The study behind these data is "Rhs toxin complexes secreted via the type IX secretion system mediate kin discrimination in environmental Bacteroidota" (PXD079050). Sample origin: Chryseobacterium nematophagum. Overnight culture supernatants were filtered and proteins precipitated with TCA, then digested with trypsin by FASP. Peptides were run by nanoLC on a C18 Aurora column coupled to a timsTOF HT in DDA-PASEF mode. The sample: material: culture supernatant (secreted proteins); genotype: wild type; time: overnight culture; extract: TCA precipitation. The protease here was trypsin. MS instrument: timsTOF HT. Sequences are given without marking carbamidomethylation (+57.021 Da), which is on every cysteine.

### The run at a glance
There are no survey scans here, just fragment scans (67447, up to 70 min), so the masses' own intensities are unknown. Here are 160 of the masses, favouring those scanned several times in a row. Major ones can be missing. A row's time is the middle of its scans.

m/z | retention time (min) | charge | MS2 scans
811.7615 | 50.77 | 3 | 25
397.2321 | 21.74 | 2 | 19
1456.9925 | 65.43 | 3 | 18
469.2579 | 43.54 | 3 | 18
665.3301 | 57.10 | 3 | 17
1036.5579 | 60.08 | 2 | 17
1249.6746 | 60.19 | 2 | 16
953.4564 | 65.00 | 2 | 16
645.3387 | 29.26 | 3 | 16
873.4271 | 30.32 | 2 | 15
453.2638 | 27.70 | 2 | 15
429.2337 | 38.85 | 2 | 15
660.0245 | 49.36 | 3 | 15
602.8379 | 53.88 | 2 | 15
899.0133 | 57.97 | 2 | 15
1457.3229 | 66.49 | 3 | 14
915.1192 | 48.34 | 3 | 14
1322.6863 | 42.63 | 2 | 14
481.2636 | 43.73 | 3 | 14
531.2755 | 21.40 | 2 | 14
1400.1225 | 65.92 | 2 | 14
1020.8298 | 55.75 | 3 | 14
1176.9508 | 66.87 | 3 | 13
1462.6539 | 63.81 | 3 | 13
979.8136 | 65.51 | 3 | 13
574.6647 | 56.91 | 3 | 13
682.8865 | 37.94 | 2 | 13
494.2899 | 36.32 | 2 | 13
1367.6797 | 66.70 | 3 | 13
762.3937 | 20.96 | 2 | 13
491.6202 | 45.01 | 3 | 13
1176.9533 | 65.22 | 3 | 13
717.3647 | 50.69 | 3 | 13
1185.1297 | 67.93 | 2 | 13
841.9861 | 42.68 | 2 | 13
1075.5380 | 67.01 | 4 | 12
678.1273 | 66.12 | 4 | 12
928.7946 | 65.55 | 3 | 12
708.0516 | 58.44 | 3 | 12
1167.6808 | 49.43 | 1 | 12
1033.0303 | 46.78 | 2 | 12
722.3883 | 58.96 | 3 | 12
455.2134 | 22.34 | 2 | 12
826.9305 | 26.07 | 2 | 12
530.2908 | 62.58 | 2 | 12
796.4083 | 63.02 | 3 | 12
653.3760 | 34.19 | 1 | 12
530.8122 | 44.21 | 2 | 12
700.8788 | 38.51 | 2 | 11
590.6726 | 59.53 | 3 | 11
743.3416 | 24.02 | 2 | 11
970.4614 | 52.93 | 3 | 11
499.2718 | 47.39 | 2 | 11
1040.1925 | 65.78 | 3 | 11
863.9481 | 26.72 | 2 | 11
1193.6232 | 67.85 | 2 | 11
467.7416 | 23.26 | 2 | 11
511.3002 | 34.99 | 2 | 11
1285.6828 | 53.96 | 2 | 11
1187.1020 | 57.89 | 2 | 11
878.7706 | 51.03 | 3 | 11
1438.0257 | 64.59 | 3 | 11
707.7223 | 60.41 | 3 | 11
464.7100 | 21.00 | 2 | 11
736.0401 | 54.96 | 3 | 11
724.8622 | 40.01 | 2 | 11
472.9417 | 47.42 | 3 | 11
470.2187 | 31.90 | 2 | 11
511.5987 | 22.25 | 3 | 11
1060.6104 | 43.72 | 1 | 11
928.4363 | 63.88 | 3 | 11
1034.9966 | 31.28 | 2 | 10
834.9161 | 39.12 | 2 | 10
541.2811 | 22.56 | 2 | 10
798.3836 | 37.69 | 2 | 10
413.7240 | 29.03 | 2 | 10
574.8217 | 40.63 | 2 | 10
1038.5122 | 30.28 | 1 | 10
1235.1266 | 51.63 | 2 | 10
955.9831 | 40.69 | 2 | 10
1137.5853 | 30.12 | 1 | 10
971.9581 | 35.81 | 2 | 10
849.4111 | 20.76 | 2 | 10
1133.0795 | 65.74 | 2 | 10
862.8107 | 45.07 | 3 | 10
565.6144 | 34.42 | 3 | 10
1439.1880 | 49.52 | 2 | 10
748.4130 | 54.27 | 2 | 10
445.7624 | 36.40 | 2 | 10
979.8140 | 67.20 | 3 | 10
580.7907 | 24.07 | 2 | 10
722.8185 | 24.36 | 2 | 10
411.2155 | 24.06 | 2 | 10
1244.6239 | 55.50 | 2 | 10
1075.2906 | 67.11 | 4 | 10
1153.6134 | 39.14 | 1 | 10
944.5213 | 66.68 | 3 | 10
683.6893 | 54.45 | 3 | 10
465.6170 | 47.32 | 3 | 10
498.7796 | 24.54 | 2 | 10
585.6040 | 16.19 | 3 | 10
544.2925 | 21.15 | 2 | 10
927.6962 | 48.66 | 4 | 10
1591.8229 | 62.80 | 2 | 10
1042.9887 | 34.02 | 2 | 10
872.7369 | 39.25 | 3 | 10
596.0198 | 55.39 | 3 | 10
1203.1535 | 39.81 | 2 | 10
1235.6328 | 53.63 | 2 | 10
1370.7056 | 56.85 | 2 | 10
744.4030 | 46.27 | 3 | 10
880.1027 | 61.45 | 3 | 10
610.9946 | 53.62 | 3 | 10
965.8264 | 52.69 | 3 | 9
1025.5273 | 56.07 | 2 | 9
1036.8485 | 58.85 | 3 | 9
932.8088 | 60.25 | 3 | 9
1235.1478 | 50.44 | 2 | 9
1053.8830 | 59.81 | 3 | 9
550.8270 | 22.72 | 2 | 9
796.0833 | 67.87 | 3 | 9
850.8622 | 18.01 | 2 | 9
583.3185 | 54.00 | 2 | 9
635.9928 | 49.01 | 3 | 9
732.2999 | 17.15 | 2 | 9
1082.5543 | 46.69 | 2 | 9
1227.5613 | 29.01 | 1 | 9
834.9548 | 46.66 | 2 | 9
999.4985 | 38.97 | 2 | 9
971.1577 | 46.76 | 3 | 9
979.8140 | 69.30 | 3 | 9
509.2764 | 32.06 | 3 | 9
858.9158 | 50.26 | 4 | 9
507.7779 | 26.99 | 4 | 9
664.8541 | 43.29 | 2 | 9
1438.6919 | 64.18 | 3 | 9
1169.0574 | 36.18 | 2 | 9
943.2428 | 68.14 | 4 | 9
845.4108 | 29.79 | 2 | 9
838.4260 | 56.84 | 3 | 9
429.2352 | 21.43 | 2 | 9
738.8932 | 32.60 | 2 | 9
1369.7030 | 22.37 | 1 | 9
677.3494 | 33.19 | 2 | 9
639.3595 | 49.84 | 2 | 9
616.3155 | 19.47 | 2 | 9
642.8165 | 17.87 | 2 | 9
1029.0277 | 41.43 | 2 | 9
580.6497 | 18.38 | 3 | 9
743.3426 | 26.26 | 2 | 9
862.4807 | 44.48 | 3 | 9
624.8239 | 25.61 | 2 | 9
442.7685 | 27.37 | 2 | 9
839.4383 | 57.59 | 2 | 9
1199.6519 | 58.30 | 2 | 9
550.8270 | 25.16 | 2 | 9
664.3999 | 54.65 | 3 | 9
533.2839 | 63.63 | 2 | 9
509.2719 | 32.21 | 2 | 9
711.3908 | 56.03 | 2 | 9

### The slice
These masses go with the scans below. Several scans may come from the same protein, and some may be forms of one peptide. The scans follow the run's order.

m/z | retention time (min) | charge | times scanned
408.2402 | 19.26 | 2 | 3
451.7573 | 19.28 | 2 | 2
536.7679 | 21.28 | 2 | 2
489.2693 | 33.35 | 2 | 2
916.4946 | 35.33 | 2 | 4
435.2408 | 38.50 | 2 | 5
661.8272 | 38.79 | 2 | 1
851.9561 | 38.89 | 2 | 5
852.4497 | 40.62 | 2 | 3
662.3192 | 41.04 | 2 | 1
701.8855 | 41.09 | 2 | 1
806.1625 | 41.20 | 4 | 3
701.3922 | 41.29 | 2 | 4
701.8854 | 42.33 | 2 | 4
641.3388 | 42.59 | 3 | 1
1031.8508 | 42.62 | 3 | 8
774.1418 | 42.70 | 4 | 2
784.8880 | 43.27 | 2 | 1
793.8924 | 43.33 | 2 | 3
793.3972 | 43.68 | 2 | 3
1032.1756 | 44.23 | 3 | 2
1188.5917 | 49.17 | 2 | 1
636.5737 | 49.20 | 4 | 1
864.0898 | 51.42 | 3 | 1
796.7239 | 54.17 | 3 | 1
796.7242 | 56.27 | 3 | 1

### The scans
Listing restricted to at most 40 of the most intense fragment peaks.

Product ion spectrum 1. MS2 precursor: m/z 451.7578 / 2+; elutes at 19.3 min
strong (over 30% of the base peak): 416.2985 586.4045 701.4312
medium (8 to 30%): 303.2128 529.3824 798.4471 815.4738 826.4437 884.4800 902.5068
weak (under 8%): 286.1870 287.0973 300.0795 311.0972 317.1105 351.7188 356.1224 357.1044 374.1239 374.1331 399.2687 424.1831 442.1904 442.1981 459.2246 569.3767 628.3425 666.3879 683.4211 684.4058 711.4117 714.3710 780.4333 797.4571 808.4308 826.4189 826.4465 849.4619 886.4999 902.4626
Candidate: SNDGILKR, 99%
Protein: RHS repeat-associated core domain-containing protein (D1632_15395, A0A3M7L9P9)
Labelled peaks:
- y2, 303.2128
- y3, 416.2985
- y4, 529.3824
- y5, 586.4045
- y6, 701.4312
- y7, 815.4738
- b3, 317.1105
- b4, 374.1331
- y2-NH3, 286.1870
- y3-NH3, 399.2687
- y5-NH3, 569.3767
- y6-H2O, 683.4211
- y6-NH3, 684.4058
- y7-H2O, 797.4571
- y7-NH3, 798.4471
- b3-NH3, 300.0795
- b4-H2O, 356.1224
- b4-NH3, 357.1044
- parent, 902.5068
- int(NDG), 287.0973

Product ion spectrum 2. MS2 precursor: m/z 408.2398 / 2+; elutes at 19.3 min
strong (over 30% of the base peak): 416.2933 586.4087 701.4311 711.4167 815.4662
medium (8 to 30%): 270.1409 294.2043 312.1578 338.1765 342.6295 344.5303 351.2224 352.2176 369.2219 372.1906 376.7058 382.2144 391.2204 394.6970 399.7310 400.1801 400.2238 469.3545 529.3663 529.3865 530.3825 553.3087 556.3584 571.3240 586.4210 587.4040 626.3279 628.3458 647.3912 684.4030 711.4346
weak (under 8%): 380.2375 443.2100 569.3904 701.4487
Against scan 1, this peptide measures about 87.04 Da lighter. The peaks in common include that scan's y3, y4, y5 and y6.
Candidate: NDGILKR, 95%
Protein: RHS repeat-associated core domain-containing protein (D1632_15395, A0A3M7L9P9)
Labelled peaks:
- y3, 416.2933
- y4, 529.3865
- y5, 586.4087
- y6, 701.4311
- y6++, 351.2224
- b4, 400.1801
- y6-NH3, 684.4030
- a4, 372.1906
- parent-NH3++, 399.7310

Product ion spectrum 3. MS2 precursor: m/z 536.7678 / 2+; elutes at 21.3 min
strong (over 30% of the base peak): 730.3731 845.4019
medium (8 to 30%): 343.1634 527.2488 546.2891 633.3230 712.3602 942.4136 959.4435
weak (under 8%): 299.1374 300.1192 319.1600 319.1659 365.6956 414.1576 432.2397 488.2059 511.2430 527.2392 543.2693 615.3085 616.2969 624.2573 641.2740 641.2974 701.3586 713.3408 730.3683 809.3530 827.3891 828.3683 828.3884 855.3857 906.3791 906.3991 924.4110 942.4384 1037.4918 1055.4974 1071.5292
Candidate: INDPSNLN(+0.98)GK, 95%
Protein: RHS repeat-associated core domain-containing protein (D1632_15395, A0A3M7L9P9)
Labelled peaks:
- y3, 319.1600
- y4, 432.2397
- y5, 546.2891
- y6, 633.3230
- y7, 730.3731
- y7++, 365.6956
- y8, 845.4019
- y9, 959.4435
- b3, 343.1634
- b5, 527.2488
- b6, 641.2974
- y6-H2O, 615.3085
- y6-NH3, 616.2969
- y7-H2O, 712.3602
- y7-NH3, 713.3408
- y8-H2O, 827.3891
- y8-NH3, 828.3683
- y9-NH3, 942.4136
- b6-NH3, 624.2573
- int(PSN), 299.1374
- int(DPS), 300.1192
- y8-H2O iso1, 828.3884

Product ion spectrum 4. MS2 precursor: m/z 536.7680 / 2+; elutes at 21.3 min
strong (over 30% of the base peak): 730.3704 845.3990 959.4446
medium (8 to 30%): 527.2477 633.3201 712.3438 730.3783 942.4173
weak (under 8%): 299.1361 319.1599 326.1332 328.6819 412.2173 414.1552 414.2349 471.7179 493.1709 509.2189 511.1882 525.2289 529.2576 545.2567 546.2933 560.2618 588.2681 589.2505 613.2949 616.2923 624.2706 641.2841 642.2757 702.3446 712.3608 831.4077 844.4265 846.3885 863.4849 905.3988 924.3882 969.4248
The same precursor as scan 3 and at about the same time. Recurring here: that scan's b5, b6, y3, y5, y6, y7, y8 and y9.
Candidate: INDPSNLN(+0.98)GK, 90% / INDPSN(+0.98)LNGK, 5%
The peaks do not settle the modification site.
Protein: RHS repeat-associated core domain-containing protein (D1632_15395, A0A3M7L9P9)
Labelled peaks for the leading candidate:
- y3, 319.1599
- y5, 546.2933
- y6, 633.3201
- y7, 730.3704
- y8, 845.3990
- y9, 959.4446
- b5, 527.2477
- b6, 641.2841
- y4-H2O, 414.2349
- y5-NH3, 529.2576
- y6-NH3, 616.2923
- y7-H2O, 712.3608
- y9-NH3, 942.4173
- y9-NH3++, 471.7179
- b3-NH3, 326.1332
- b6-NH3, 624.2706
- a6, 613.2949
- int(PSN), 299.1361
- int(PSNL), 412.2173

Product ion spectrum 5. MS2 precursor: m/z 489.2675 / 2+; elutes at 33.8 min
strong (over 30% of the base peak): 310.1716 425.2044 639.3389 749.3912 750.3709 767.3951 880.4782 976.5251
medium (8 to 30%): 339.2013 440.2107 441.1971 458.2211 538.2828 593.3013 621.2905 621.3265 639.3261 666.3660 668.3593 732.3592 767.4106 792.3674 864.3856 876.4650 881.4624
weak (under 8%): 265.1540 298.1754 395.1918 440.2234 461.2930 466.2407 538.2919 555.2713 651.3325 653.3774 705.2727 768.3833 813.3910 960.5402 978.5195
Candidate: PIQTIDYK, 50% / PLQTIDYK, 50%
Leucine and isoleucine cannot be told apart here.
Protein: RHS repeat-associated core domain-containing protein (D1632_15395, A0A3M7L9P9)
Labelled peaks for the leading candidate:
- y2, 310.1716
- y3, 425.2044
- y4, 538.2828
- y5, 639.3389
- y6, 767.3951
- y7, 880.4782
- b3, 339.2013
- b6, 668.3593
- y5-H2O, 621.3265
- y6-H2O, 749.3912
- y6-NH3, 750.3709
- b6-NH3, 651.3325
- int(QTID), 458.2211

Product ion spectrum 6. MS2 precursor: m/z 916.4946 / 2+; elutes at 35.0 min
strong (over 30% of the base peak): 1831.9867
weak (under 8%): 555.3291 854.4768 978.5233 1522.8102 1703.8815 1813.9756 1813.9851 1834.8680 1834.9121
Candidate: KVGGVNPTTPIQ(+0.98)TIDYK, 80% / something else, 20%
Protein: RHS repeat-associated core domain-containing protein (D1632_15395, A0A3M7L9P9), if the peptide is right
Labelled peaks:
- y8, 978.5233
- y16, 1703.8815
- b6, 555.3291
- b9, 854.4768
- b15, 1522.8102
- parent, 1831.9867

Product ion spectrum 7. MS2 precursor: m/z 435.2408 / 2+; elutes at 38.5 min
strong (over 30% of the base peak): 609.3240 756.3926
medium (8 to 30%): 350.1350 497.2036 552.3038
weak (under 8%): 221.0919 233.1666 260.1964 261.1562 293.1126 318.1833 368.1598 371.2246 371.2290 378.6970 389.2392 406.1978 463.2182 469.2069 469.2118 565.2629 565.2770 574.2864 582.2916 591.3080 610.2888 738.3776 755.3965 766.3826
Candidate: LFGYEIK, 99%
Protein: RHS repeat-associated core domain-containing protein (D1632_15395, A0A3M7L9P9)
Labelled peaks:
- y2, 260.1964
- y3, 389.2392
- y4, 552.3038
- y5, 609.3240
- y6, 756.3926
- y6++, 378.6970
- b2, 261.1562
- b3, 318.1833
- b5, 610.2888
- y3-H2O, 371.2290
- y5-H2O, 591.3080
- y6-H2O, 738.3776
- a2, 233.1666
- a5, 582.2916
- int(GY), 221.0919
- int(YE), 293.1126
- int(GYE), 350.1350
- int(FGY), 368.1598
- int(YEI), 406.1978
- int(GYEI), 463.2182
- int(FGYE), 497.2036

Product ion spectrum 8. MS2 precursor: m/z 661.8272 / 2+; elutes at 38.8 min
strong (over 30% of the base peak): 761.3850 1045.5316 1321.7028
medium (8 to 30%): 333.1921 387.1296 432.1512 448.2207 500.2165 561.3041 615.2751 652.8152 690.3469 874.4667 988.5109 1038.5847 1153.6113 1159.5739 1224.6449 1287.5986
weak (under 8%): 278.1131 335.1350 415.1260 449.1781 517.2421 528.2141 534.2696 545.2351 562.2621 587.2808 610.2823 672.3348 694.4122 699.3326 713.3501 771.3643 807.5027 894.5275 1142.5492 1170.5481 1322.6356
Candidate: YNGNIAEIDWK, 99%
Protein: RHS repeat-associated core domain-containing protein (D1632_15395, A0A3M7L9P9)
Labelled peaks:
- y2, 333.1921
- y3, 448.2207
- y4, 561.3041
- y5, 690.3469
- y6, 761.3850
- y7, 874.4667
- y8, 988.5109
- y9, 1045.5316
- y10, 1159.5739
- b2, 278.1131
- b3, 335.1350
- b4, 449.1781
- b5, 562.2621
- y5-H2O, 672.3348
- y10-NH3, 1142.5492
- b4-NH3, 432.1512
- b5-NH3, 545.2351
- a5, 534.2696
- parent-H2O++, 652.8152
- parent, 1322.6356

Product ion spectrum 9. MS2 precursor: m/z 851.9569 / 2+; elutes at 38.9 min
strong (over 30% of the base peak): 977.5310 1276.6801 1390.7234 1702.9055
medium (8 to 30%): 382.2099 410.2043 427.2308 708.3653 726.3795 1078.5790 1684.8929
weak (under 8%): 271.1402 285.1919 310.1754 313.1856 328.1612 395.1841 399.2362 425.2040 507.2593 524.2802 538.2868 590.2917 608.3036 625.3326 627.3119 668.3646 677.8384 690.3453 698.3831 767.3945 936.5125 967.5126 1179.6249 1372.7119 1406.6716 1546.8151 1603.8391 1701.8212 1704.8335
Candidate: VGGVNPTTPIQTIDYK, 99%
Protein: RHS repeat-associated core domain-containing protein (D1632_15395, A0A3M7L9P9)
Labelled peaks:
- y2, 310.1754
- y3, 425.2040
- y4, 538.2868
- y6, 767.3945
- y8, 977.5310
- y9, 1078.5790
- y10, 1179.6249
- y11, 1276.6801
- y12, 1390.7234
- y14, 1546.8151
- y15, 1603.8391
- b4, 313.1856
- b5, 427.2308
- b6, 524.2802
- b7, 625.3326
- b8, 726.3795
- b10, 936.5125
- y12-H2O, 1372.7119
- b5-NH3, 410.2043
- b6-NH3, 507.2593
- b7-NH3, 608.3036
- b8-H2O, 708.3653
- a4, 285.1919
- a5, 399.2362
- a8, 698.3831
- parent, 1702.9055
- int(GVN), 271.1402
- int(GGVN), 328.1612
- int(PIQTID), 668.3646

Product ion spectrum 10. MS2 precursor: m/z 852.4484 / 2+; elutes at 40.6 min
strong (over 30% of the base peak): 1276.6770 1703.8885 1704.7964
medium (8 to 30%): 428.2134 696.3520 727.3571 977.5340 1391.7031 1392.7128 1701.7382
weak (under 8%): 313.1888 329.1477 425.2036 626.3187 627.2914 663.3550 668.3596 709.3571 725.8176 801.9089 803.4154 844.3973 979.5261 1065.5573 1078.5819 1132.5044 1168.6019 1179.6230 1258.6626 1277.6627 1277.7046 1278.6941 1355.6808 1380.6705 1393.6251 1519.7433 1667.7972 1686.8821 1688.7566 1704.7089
Relative to scan 9, this peptide measures about 0.98 Da heavier. Shared peaks include that scan's b4, y3, y8, y9, y10 and y11. Moved by the same mass: that scan's b5 to 428.2134, b7 to 626.3187, b8 to 727.3571, y12 to 1391.7031.
Candidate: VGGVN(+0.98)PTTPIQTIDYK, 90%
Protein: RHS repeat-associated core domain-containing protein (D1632_15395, A0A3M7L9P9)
Labelled peaks:
- y3, 425.2036
- y8, 977.5340
- y9, 1078.5819
- y10, 1179.6230
- y11, 1276.6770
- y12, 1391.7031
- y12++, 696.3520
- b4, 313.1888
- b5, 428.2134
- b7, 626.3187
- b8, 727.3571
- b11, 1065.5573
- y11-H2O, 1258.6626
- b8-H2O, 709.3571
- parent, 1703.8885
- int(GGVN(+0.98)), 329.1477
- int(PIQTID), 668.3596
- y12 iso1, 1392.7128

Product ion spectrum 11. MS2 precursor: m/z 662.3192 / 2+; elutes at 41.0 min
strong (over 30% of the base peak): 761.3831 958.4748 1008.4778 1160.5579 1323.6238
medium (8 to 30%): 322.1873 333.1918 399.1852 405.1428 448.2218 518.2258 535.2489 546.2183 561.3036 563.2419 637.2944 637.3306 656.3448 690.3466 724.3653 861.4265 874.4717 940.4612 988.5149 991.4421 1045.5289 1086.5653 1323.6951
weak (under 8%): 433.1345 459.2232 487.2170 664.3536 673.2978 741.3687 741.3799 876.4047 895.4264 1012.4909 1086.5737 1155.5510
Against scan 8, this peptide measures about 0.98 Da heavier. Shared peaks include scan 8's y2, y3, y4, y5, y6, y7, y8 and y9. Moved by the same mass: scan 8's b5 to 563.2419, y10 to 1160.5579.
Candidate: YN(+0.98)GNIAEIDWK, 99%
Protein: RHS repeat-associated core domain-containing protein (D1632_15395, A0A3M7L9P9)
Labelled peaks:
- y2, 333.1918
- y3, 448.2218
- y4, 561.3036
- y5, 690.3466
- y6, 761.3831
- y7, 874.4717
- y8, 988.5149
- y9, 1045.5289
- y10, 1160.5579
- b5, 563.2419
- b8, 876.4047
- b9, 991.4421
- b4-NH3, 433.1345
- b5-NH3, 546.2183
- a5, 535.2489
- parent, 1323.6238

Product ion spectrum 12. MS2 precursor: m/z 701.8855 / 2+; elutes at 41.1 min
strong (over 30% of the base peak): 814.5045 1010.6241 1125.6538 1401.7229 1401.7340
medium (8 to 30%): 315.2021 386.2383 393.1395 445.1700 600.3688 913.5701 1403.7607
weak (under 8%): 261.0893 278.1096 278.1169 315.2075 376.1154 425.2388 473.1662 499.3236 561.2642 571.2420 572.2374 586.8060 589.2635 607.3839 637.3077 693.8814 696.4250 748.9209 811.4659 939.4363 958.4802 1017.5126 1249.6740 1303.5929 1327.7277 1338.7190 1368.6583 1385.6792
Candidate: YNN(+0.98)PVLTTLAPAK, 95%
Protein: RHS repeat-associated core domain-containing protein (D1632_15395, A0A3M7L9P9)
Labelled peaks:
- y3, 315.2021
- y4, 386.2383
- y5, 499.3236
- y6, 600.3688
- y8, 814.5045
- y9, 913.5701
- y10, 1010.6241
- y11, 1125.6538
- b2, 278.1169
- b3, 393.1395
- b5, 589.2635
- b9, 1017.5126
- b2-NH3, 261.0893
- b3-NH3, 376.1154
- b4-NH3, 473.1662
- b5-H2O, 571.2420
- b5-NH3, 572.2374
- a5, 561.2642
- int(N(+0.98)PVL), 425.2388

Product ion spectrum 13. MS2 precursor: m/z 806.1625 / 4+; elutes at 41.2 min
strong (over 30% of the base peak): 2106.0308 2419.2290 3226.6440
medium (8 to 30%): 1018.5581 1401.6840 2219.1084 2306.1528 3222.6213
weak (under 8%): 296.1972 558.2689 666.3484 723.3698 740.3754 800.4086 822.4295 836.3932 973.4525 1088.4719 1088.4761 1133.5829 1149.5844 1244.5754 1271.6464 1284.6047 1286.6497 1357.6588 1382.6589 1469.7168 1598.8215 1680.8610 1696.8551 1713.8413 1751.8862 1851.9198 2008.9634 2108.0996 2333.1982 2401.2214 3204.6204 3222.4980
Candidate: HTHKVDGNPEEILAQNSYNELSQLQTKK, 60% / something else, 40%
Protein: RHS repeat-associated core domain-containing protein (D1632_15395, A0A3M7L9P9), if the peptide is right
Labelled peaks:
- y14, 1680.8610
- y15, 1751.8862
- y20, 2333.1982
- b10++, 558.2689
- b11, 1244.5754
- b12, 1357.6588
- y19-NH3, 2219.1084

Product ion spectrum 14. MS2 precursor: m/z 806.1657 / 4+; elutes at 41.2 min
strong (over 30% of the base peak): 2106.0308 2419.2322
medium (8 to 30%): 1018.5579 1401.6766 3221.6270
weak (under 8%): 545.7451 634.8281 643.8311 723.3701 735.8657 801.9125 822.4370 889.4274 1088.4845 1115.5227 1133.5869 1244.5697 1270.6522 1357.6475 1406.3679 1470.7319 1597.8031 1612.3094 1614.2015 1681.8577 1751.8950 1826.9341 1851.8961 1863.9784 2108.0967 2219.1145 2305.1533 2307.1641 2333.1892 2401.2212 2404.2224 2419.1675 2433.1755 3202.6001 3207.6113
Candidate: HTHKVDGNPEEILAQNSYNELSQLQTKK, 60% / something else, 40%
Protein: RHS repeat-associated core domain-containing protein (D1632_15395, A0A3M7L9P9), if the peptide is right
Labelled peaks:
- y15, 1751.8950
- y20, 2333.1892
- b8, 889.4274
- b10, 1115.5227
- b11, 1244.5697
- b12, 1357.6475
- b13, 1470.7319
- b13++, 735.8657
- y19-NH3, 2219.1145
- parent, 3221.6270

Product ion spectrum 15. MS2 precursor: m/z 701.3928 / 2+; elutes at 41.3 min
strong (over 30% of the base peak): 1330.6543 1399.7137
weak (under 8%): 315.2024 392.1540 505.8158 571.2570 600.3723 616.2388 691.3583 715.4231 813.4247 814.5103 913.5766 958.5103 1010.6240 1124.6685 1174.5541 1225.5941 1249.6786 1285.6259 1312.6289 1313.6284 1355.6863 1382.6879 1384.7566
Against scan 12, this peptide measures about 0.99 Da lighter. Shared peaks include scan 12's y3, y6, y8, y9 and y10. Shifted by that mass: that scan's b3 to 392.1540, y11 to 1124.6685.
Candidate: YNNPVLTTLAPAK, 90%
Protein: RHS repeat-associated core domain-containing protein (D1632_15395, A0A3M7L9P9)
Labelled peaks:
- y3, 315.2024
- y6, 600.3723
- y8, 814.5103
- y9, 913.5766
- y10, 1010.6240
- y10++, 505.8158
- y11, 1124.6685
- b3, 392.1540
- b5-NH3, 571.2570

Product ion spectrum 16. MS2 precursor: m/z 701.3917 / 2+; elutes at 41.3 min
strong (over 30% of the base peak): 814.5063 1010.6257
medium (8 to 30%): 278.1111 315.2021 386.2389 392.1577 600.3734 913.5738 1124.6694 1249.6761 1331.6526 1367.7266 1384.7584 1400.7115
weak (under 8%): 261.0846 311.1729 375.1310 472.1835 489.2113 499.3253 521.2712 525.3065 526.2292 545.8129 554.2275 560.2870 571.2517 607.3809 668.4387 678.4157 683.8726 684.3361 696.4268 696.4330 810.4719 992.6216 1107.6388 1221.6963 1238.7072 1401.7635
The same precursor as scan 15 and at about the same time. The peaks in common include scan 15's b3, y3, y6, y8, y9, y10 and y11.
Candidate: YNNPVLTTLAPAK, 99%
Protein: RHS repeat-associated core domain-containing protein (D1632_15395, A0A3M7L9P9)
Labelled peaks:
- y3, 315.2021
- y4, 386.2389
- y5, 499.3253
- y6, 600.3734
- y8, 814.5063
- y9, 913.5738
- y10, 1010.6257
- y11, 1124.6694
- y12, 1238.7072
- b2, 278.1111
- b3, 392.1577
- b4, 489.2113
- y10-H2O, 992.6216
- y11-NH3, 1107.6388
- y12-NH3, 1221.6963
- b2-NH3, 261.0846
- b3-NH3, 375.1310
- b4-NH3, 472.1835
- b5-NH3, 571.2517
- b6-NH3, 684.3361
- int(NPV), 311.1729

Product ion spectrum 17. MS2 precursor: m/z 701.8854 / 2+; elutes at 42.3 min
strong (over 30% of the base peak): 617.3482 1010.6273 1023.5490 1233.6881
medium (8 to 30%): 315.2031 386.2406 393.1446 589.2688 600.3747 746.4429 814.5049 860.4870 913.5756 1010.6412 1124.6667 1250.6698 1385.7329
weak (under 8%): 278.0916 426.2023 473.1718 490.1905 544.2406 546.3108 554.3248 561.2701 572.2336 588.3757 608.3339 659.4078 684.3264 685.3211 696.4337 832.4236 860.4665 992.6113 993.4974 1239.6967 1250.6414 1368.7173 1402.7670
Same precursor as scan 12. A modification may sit on another residue here, which would move the fragments between the two sites. The peaks in common include that scan's b3, b5, y3, y4, y6, y8, y9 and y10.
Candidate: YN(+0.98)NPVLTTLAPAK, 95%
Protein: RHS repeat-associated core domain-containing protein (D1632_15395, A0A3M7L9P9)
Labelled peaks:
- y3, 315.2031
- y4, 386.2406
- y6, 600.3747
- y8, 814.5049
- y9, 913.5756
- y10, 1010.6273
- y11, 1124.6667
- y12, 1239.6967
- b3, 393.1446
- b4, 490.1905
- b5, 589.2688
- y10-H2O, 992.6113
- y11-NH3++, 554.3248
- b4-NH3, 473.1718
- b5-NH3, 572.2336
- b6-H2O, 684.3264
- b6-NH3, 685.3211
- a5, 561.2701
- parent, 1402.7670
- int(N(+0.98)NPV), 426.2023

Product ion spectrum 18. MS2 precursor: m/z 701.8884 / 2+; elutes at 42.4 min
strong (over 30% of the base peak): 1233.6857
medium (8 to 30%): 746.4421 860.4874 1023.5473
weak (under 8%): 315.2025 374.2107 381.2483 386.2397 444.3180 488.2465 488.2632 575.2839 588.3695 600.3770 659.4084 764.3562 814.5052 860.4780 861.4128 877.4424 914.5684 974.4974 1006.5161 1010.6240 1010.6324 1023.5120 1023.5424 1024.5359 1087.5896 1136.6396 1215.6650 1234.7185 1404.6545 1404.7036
Candidate: YNNPVLTTLAPAK via the M+1 peak, 45% / YN(+0.98)NPVLTTLAPAK, 30% / YNN(+0.98)PVLTTLAPAK, 10% / something else, 15%
Protein: RHS repeat-associated core domain-containing protein (D1632_15395, A0A3M7L9P9)
Labelled peaks for the leading candidate:
- y3, 315.2025
- y4, 386.2397
- y6, 600.3770
- y8, 814.5052
- y10, 1010.6240
- b10, 1087.5896

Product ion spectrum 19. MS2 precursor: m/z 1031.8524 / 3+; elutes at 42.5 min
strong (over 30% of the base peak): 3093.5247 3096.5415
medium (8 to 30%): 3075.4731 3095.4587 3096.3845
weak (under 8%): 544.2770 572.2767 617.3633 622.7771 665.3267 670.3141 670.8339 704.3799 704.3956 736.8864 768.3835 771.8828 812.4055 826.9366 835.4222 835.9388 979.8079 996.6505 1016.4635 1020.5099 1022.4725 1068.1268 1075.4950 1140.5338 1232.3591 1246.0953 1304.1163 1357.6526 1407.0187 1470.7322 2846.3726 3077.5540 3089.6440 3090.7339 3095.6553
Candidate: HTHKVDGNPEEILAQNSYNELSQLQTK, 90%
Protein: RHS repeat-associated core domain-containing protein (D1632_15395, A0A3M7L9P9)
Labelled peaks:
- y5, 617.3633
- y6, 704.3956
- y14++, 812.4055
- y22++, 1246.0953
- b12, 1357.6526
- b13, 1470.7322
- b15++, 835.4222
- b25, 2846.3726
- parent, 3093.5247

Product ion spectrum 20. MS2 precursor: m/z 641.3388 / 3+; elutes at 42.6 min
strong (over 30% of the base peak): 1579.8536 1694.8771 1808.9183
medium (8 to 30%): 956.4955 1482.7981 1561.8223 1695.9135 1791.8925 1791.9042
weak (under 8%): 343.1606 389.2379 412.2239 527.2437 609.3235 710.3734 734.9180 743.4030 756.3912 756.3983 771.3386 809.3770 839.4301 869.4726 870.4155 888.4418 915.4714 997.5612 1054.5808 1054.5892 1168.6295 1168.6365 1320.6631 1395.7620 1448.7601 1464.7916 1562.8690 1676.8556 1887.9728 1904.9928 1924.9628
Against scan 7, the neutral mass is about 1052.53 Da heavier. Shared peaks include that scan's y3, y5 and y6.
Candidate: INDPSNLNGKLFGYEIK, 99%
Protein: RHS repeat-associated core domain-containing protein (D1632_15395, A0A3M7L9P9)
Labelled peaks:
- y3, 389.2379
- y5, 609.3235
- y6, 756.3912
- y7, 869.4726
- y8, 997.5612
- y9, 1054.5892
- y10, 1168.6365
- y12, 1395.7620
- y13, 1482.7981
- y14, 1579.8536
- y15, 1694.8771
- y16, 1808.9183
- b3, 343.1606
- b5, 527.2437
- b16++, 888.4418
- y13-H2O, 1464.7916
- y14-H2O, 1561.8223
- y15-H2O, 1676.8556
- y15-NH3++, 839.4301
- y16-NH3, 1791.8925

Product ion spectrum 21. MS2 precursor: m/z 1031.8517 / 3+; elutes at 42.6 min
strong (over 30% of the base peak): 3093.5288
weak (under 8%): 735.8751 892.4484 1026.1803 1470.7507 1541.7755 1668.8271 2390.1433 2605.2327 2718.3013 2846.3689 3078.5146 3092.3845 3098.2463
Candidate: HTHKVDGNPEEILAQNSYNELSQLQTK, 90%
Protein: RHS repeat-associated core domain-containing protein (D1632_15395, A0A3M7L9P9)
Labelled peaks:
- b13, 1470.7507
- b13++, 735.8751
- b14, 1541.7755
- b16++, 892.4484
- b21, 2390.1433
- b23, 2605.2327
- b24, 2718.3013
- b25, 2846.3689
- parent-NH3+++, 1026.1803
- parent, 3093.5288

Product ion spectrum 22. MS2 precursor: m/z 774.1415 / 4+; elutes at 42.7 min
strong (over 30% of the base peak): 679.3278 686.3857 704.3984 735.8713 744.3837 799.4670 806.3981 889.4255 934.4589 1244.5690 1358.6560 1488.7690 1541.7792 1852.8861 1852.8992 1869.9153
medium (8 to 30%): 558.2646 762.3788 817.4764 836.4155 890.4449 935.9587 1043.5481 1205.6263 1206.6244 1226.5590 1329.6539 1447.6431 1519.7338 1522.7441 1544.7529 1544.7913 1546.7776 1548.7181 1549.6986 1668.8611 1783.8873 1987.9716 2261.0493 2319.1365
Candidate: HTHKVDGNPEEILAQNSYNELSQLQTK, 90%
Protein: RHS repeat-associated core domain-containing protein (D1632_15395, A0A3M7L9P9)
Labelled peaks:
- y6, 704.3984
- y7, 817.4764
- y20, 2319.1365
- b8, 889.4255
- b10++, 558.2646
- b11, 1244.5690
- b12++, 679.3278
- b13++, 735.8713
- b14, 1541.7792
- b16, 1783.8873
- b17++, 935.9587
- y6-H2O, 686.3857
- y7-H2O, 799.4670
- y9-NH3, 1043.5481
- y10-H2O, 1205.6263
- b11-H2O, 1226.5590
- b14-H2O++, 762.3788
- b17-H2O, 1852.8992
- y10-H2O iso1, 1206.6244

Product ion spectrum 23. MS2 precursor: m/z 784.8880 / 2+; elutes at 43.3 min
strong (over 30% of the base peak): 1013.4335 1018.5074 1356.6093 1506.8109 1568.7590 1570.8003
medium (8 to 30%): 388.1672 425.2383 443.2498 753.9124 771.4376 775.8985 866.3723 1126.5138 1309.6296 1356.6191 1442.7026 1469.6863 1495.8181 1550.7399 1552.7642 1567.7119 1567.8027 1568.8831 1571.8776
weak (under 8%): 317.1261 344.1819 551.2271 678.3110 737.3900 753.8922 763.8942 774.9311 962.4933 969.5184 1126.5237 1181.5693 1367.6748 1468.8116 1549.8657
Candidate: VITEIFTYDSQN(-17.03)R, 25% / VITEIFTYDSQ(-17.03)NR, 10% / something else, 65%
The peaks do not settle the modification site.
Protein: RHS repeat-associated core domain-containing protein (D1632_15395, A0A3M7L9P9), if the peptide is right
Labelled peaks for the leading candidate:
- y7, 866.3723
- y8, 1013.4335
- y9, 1126.5138
- y11, 1356.6093
- y12, 1469.6863
- b4, 443.2498
- b4-H2O, 425.2383
- parent, 1568.7590
- int(ITE), 344.1819

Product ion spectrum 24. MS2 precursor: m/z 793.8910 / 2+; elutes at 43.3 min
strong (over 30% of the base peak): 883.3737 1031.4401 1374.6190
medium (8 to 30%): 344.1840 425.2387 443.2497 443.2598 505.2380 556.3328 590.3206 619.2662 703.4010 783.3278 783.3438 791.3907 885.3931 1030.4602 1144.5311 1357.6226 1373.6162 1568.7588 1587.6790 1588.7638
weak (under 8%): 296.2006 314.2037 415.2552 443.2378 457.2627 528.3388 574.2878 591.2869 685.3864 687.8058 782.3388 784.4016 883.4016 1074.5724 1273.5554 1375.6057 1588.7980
Candidate: VITEIFTYDSQ(+0.98)NR, 55% / VITEIFTYDSQN(+0.98)R, 40%
The peaks do not settle the modification site.
Protein: RHS repeat-associated core domain-containing protein (D1632_15395, A0A3M7L9P9)
Labelled peaks for the leading candidate:
- y4, 505.2380
- y6, 783.3278
- y8, 1031.4401
- y9, 1144.5311
- y10, 1273.5554
- y11, 1374.6190
- y11++, 687.8058
- b3, 314.2037
- b4, 443.2497
- b5, 556.3328
- b6, 703.4010
- b3-H2O, 296.2006
- b4-H2O, 425.2387
- b6-H2O, 685.3864
- a4, 415.2552
- a5, 528.3388
- int(ITEI), 457.2627

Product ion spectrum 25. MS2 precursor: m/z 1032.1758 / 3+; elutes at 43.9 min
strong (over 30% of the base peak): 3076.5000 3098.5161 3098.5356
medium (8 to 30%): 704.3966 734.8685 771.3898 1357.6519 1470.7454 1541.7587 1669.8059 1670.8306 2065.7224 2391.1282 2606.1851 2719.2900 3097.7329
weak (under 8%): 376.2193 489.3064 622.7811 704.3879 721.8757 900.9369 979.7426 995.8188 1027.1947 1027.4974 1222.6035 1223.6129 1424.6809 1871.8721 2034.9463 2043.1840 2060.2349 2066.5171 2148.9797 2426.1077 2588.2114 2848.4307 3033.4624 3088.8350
Against scan 19, the neutral mass is about 0.97 Da heavier. Recurring here: scan 19's b12, b13 and y6.
Candidate: HTHKVDGNPEEILAQ(+0.98)NSYNELSQLQTK, 70% / HTHKVDGNPEEILAQNSYNELSQLQTK via the M+1 peak, 15% / HTHKVDGNPEEILAQN(+0.98)SYNELSQLQTK, 5%
Protein: RHS repeat-associated core domain-containing protein (D1632_15395, A0A3M7L9P9)
Labelled peaks for the leading candidate:
- y3, 376.2193
- y4, 489.3064
- y6, 704.3966
- y10, 1223.6129
- y12, 1424.6809
- b11++, 622.7811
- b12, 1357.6519
- b13, 1470.7454
- b14, 1541.7587
- b14++, 771.3898
- b15, 1670.8306
- b17, 1871.8721
- b18, 2034.9463
- b19, 2148.9797
- b21, 2391.1282
- b23, 2606.1851
- b24, 2719.2900
- b23-H2O, 2588.2114

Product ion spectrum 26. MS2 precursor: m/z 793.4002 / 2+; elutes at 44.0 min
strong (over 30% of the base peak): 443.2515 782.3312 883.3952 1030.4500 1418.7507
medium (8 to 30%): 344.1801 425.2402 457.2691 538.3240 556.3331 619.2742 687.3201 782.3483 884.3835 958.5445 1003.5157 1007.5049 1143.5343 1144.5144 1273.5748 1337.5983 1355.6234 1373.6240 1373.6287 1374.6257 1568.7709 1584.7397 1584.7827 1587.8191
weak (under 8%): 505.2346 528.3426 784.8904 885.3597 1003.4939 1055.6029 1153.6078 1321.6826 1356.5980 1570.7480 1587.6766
Candidate: VITEIFTYDSQNR, 99%
Protein: RHS repeat-associated core domain-containing protein (D1632_15395, A0A3M7L9P9)
Labelled peaks:
- y5, 619.2742
- y6, 782.3483
- y7, 883.3952
- y8, 1030.4500
- y9, 1143.5343
- y11, 1373.6287
- y11++, 687.3201
- b4, 443.2515
- b5, 556.3331
- y11-H2O, 1355.6234
- y11-NH3, 1356.5980
- b4-H2O, 425.2402
- b5-H2O, 538.3240
- parent-NH3++, 784.8904
- int(ITE), 344.1801

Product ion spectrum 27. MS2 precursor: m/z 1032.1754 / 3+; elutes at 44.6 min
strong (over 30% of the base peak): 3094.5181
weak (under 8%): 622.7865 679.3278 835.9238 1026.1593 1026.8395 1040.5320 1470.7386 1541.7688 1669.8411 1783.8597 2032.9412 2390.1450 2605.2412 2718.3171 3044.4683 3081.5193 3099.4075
Candidate: HTHKVDGNPEEILAQNSYNELSQLQTK via the M+1 peak, 40% / HTHKVDGNPEEILAQNSYNELSQLQ(+0.98)TK, 20% / HTHKVDGNPEEILAQNSYNELSQ(+0.98)LQTK, 15% / something else, 25%
Protein: RHS repeat-associated core domain-containing protein (D1632_15395, A0A3M7L9P9), if the peptide is right
Labelled peaks for the leading candidate:
- b11++, 622.7865
- b12++, 679.3278
- b13, 1470.7386
- b14, 1541.7688
- b15, 1669.8411
- b16, 1783.8597
- b21, 2390.1450
- b23, 2605.2412
- b24, 2718.3171
- parent-NH3+++, 1026.1593

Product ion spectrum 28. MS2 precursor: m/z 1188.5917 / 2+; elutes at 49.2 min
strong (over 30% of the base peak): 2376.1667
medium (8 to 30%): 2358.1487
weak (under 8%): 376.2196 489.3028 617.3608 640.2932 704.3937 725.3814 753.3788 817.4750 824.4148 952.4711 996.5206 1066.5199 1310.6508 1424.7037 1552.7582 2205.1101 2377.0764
Compared with scan 19, the neutral mass is about 717.37 Da lighter. Recurring here: that scan's y5 and y6. Shifted by that mass: scan 19's b12 to 640.2932 (b6 here), b13 to 753.3788 (b7 here).
Candidate: GNPEEILAQNSYNELSQLQTK, 99%
Protein: RHS repeat-associated core domain-containing protein (D1632_15395, A0A3M7L9P9)
Labelled peaks:
- y3, 376.2196
- y4, 489.3028
- y5, 617.3608
- y6, 704.3937
- y7, 817.4750
- y11, 1310.6508
- y12, 1424.7037
- y13, 1552.7582
- y19, 2205.1101
- b6, 640.2932
- b7, 753.3788
- b8, 824.4148
- b9, 952.4711
- b10, 1066.5199
- a7, 725.3814
- parent, 2376.1667

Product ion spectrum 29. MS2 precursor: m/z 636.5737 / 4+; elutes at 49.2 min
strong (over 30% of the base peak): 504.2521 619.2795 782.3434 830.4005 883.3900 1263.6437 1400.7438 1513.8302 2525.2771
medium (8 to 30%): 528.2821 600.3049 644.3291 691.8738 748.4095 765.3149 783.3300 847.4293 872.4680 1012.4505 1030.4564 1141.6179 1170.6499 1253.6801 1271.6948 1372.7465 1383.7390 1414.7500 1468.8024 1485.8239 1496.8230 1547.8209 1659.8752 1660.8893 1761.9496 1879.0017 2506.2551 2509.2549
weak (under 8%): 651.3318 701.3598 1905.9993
Against scan 26, this peptide measures about 957.48 Da heavier. The peaks in common include scan 26's y5, y6, y7 and y8. Moved by the same mass: that scan's b4 to 1400.7438 (b12 here), b5 to 1513.8302 (b13 here).
Candidate: RLNTDTEKVITEIFTYDSQNR, 99%
Protein: RHS repeat-associated core domain-containing protein (D1632_15395, A0A3M7L9P9)
Labelled peaks:
- y4, 504.2521
- y5, 619.2795
- y6, 782.3434
- y7, 883.3900
- y8, 1030.4564
- b5, 600.3049
- b6, 701.3598
- b7, 830.4005
- b10, 1170.6499
- b11, 1271.6948
- b12, 1400.7438
- b13, 1513.8302
- b14, 1660.8893
- b15, 1761.9496
- y6-NH3, 765.3149
- y8-H2O, 1012.4505
- b11-H2O, 1253.6801
- b12-H2O++, 691.8738
- b13-H2O++, 748.4095
- b15-H2O++, 872.4680
- a12, 1372.7465
- a13, 1485.8239

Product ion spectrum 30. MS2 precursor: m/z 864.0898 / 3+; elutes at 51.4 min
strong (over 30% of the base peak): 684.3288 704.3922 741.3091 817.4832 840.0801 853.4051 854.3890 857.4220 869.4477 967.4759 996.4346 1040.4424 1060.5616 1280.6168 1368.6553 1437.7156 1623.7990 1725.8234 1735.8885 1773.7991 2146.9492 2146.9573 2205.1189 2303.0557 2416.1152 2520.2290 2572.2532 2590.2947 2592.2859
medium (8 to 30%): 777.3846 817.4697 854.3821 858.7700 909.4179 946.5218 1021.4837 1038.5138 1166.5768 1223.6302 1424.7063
Compared with scan 28, the neutral mass is about 214.08 Da heavier. Shared peaks include scan 28's y6, y7, y12 and y19. Shifted by that mass: scan 28's b6 to 854.3890 (b8 here), b7 to 967.4759 (b9 here), b8 to 1038.5138 (b10 here), b10 to 1280.6168 (b12 here).
Candidate: VDGNPEEILAQNSYNELSQLQTK, 99%
Protein: RHS repeat-associated core domain-containing protein (D1632_15395, A0A3M7L9P9)
Labelled peaks:
- y6, 704.3922
- y7, 817.4832
- y8, 946.5218
- y9, 1060.5616
- y10, 1223.6302
- y12, 1424.7063
- y14, 1623.7990
- y19, 2205.1189
- b7, 741.3091
- b8, 854.3890
- b9, 967.4759
- b10, 1038.5138
- b11, 1166.5768
- b12, 1280.6168
- b16, 1773.7991
- b10-NH3, 1021.4837

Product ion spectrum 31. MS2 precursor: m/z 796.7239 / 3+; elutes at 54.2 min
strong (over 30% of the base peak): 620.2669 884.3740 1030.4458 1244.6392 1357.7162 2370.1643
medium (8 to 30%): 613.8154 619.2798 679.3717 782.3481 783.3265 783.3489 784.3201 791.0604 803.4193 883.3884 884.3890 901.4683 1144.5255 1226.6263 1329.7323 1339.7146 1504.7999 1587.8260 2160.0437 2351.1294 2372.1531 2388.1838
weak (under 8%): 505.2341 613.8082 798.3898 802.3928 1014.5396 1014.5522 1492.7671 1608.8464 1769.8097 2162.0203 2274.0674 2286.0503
Candidate: LNTDTEKVITEIFTYDSQ(+0.98)NR, 45% / LNTDTEKVITEIFTYDSQN(+0.98)R, 35% / LNTDTEKVITEIFTYDSQNR(+0.98), 5%
The peaks do not settle the modification site.
Protein: RHS repeat-associated core domain-containing protein (D1632_15395, A0A3M7L9P9)
Labelled peaks for the leading candidate:
- y4, 505.2341
- y5, 620.2669
- y6, 783.3265
- y7, 884.3740
- y9, 1144.5255
- b7, 802.3928
- b8, 901.4683
- b9, 1014.5522
- b11, 1244.6392
- b12, 1357.7162
- b12++, 679.3717
- b13, 1504.7999
- b14++, 803.4193
- b11-H2O, 1226.6263
- b11-H2O++, 613.8154
- b12-H2O, 1339.7146
- b14-H2O, 1587.8260
- a12, 1329.7323
- parent-NH3+++, 791.0604

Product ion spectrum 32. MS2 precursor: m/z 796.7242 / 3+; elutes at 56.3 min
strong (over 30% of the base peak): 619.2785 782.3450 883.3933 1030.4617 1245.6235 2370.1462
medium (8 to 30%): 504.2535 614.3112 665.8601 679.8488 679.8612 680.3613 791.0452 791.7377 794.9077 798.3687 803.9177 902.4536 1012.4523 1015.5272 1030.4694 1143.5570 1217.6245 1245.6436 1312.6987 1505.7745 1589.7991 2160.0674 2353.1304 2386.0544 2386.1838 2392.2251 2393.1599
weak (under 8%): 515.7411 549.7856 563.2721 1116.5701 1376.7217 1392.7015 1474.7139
Against scan 29, the neutral mass is about 155.11 Da lighter. Shared peaks include scan 29's y4, y5, y6, y7 and y8. Shifted by that mass: scan 29's b10 to 1015.5272 (b9 here), b11 to 1116.5701 (b10 here), b12 to 1245.6235 (b11 here), b14 to 1505.7745 (b13 here).
Candidate: LN(+0.98)TDTEKVITEIFTYDSQNR, 95%
Protein: RHS repeat-associated core domain-containing protein (D1632_15395, A0A3M7L9P9)
Labelled peaks:
- y4, 504.2535
- y5, 619.2785
- y6, 782.3450
- y7, 883.3933
- y8, 1030.4617
- y8++, 515.7411
- y9, 1143.5570
- y18, 2160.0674
- b8, 902.4536
- b9, 1015.5272
- b10, 1116.5701
- b11, 1245.6235
- b12++, 679.8612
- b13, 1505.7745
- b14++, 803.9177
- y8-H2O, 1012.4523
- y9-H2O++, 563.2721
- b10-H2O++, 549.7856
- b11-H2O++, 614.3112
- b14-NH3, 1589.7991
- b14-H2O++, 794.9077
- a11, 1217.6245
- parent-NH3+++, 791.0452
- b12++ iso1, 680.3613

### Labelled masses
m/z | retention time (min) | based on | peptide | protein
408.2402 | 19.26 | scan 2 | NDGILKR | RHS repeat-associated core domain-containing protein (A0A3M7L9P9)
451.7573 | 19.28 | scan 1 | SNDGILKR | RHS repeat-associated core domain-containing protein (A0A3M7L9P9)
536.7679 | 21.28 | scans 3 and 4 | INDPSNLN(+0.98)GK | RHS repeat-associated core domain-containing protein (A0A3M7L9P9)
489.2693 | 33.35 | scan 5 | PIQTIDYK (I or L uncertain) | RHS repeat-associated core domain-containing protein (A0A3M7L9P9)
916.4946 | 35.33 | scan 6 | KVGGVNPTTPIQ(+0.98)TIDYK (uncertain) | RHS repeat-associated core domain-containing protein (A0A3M7L9P9), if the peptide is right
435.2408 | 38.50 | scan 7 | LFGYEIK | RHS repeat-associated core domain-containing protein (A0A3M7L9P9)
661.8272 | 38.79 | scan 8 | YNGNIAEIDWK | RHS repeat-associated core domain-containing protein (A0A3M7L9P9)
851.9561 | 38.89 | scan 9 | VGGVNPTTPIQTIDYK | RHS repeat-associated core domain-containing protein (A0A3M7L9P9)
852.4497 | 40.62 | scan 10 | VGGVN(+0.98)PTTPIQTIDYK | RHS repeat-associated core domain-containing protein (A0A3M7L9P9)
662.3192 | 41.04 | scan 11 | YN(+0.98)GNIAEIDWK | RHS repeat-associated core domain-containing protein (A0A3M7L9P9)
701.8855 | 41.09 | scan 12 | YNN(+0.98)PVLTTLAPAK | RHS repeat-associated core domain-containing protein (A0A3M7L9P9)
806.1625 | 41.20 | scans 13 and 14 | HTHKVDGNPEEILAQNSYNELSQLQTKK (uncertain) | RHS repeat-associated core domain-containing protein (A0A3M7L9P9), if the peptide is right
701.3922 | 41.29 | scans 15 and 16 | YNNPVLTTLAPAK | RHS repeat-associated core domain-containing protein (A0A3M7L9P9)
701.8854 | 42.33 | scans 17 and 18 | YN(+0.98)NPVLTTLAPAK | RHS repeat-associated core domain-containing protein (A0A3M7L9P9)
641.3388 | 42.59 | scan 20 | INDPSNLNGKLFGYEIK | RHS repeat-associated core domain-containing protein (A0A3M7L9P9)
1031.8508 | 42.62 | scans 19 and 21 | HTHKVDGNPEEILAQNSYNELSQLQTK | RHS repeat-associated core domain-containing protein (A0A3M7L9P9)
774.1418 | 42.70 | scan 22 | HTHKVDGNPEEILAQNSYNELSQLQTK | RHS repeat-associated core domain-containing protein (A0A3M7L9P9)
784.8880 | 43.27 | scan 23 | VITEIFTYDSQN(-17.03)R (only a guess) | RHS repeat-associated core domain-containing protein (A0A3M7L9P9), if the peptide is right
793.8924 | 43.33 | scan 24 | VITEIFTYDSQ(+0.98)NR (site uncertain) | RHS repeat-associated core domain-containing protein (A0A3M7L9P9)
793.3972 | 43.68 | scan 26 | VITEIFTYDSQNR | RHS repeat-associated core domain-containing protein (A0A3M7L9P9)
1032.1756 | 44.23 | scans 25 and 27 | HTHKVDGNPEEILAQ(+0.98)NSYNELSQLQTK (modification uncertain) | RHS repeat-associated core domain-containing protein (A0A3M7L9P9)
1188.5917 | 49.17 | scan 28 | GNPEEILAQNSYNELSQLQTK | RHS repeat-associated core domain-containing protein (A0A3M7L9P9)
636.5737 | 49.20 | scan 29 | RLNTDTEKVITEIFTYDSQNR | RHS repeat-associated core domain-containing protein (A0A3M7L9P9)
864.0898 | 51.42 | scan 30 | VDGNPEEILAQNSYNELSQLQTK | RHS repeat-associated core domain-containing protein (A0A3M7L9P9)
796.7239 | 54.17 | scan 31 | LNTDTEKVITEIFTYDSQ(+0.98)NR (site uncertain) | RHS repeat-associated core domain-containing protein (A0A3M7L9P9)
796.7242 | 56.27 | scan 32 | LN(+0.98)TDTEKVITEIFTYDSQNR | RHS repeat-associated core domain-containing protein (A0A3M7L9P9)

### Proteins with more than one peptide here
- Scans 1, 2, 3, 4, 5, 7, 8, 9, 10, 11, 12, 15, 16, 17, 18, 19, 20, 21, 22, 24, 25, 26, 28, 29, 30, 31 and 32: 15 peptides of RHS repeat-associated core domain-containing protein (D1632_15395, A0A3M7L9P9). These scans cover residues 475-495, 499-525, 527-542, 552-592 and 594-601 of its 1097 residues. Scans 6, 13, 14, 23 and 27 may belong here too.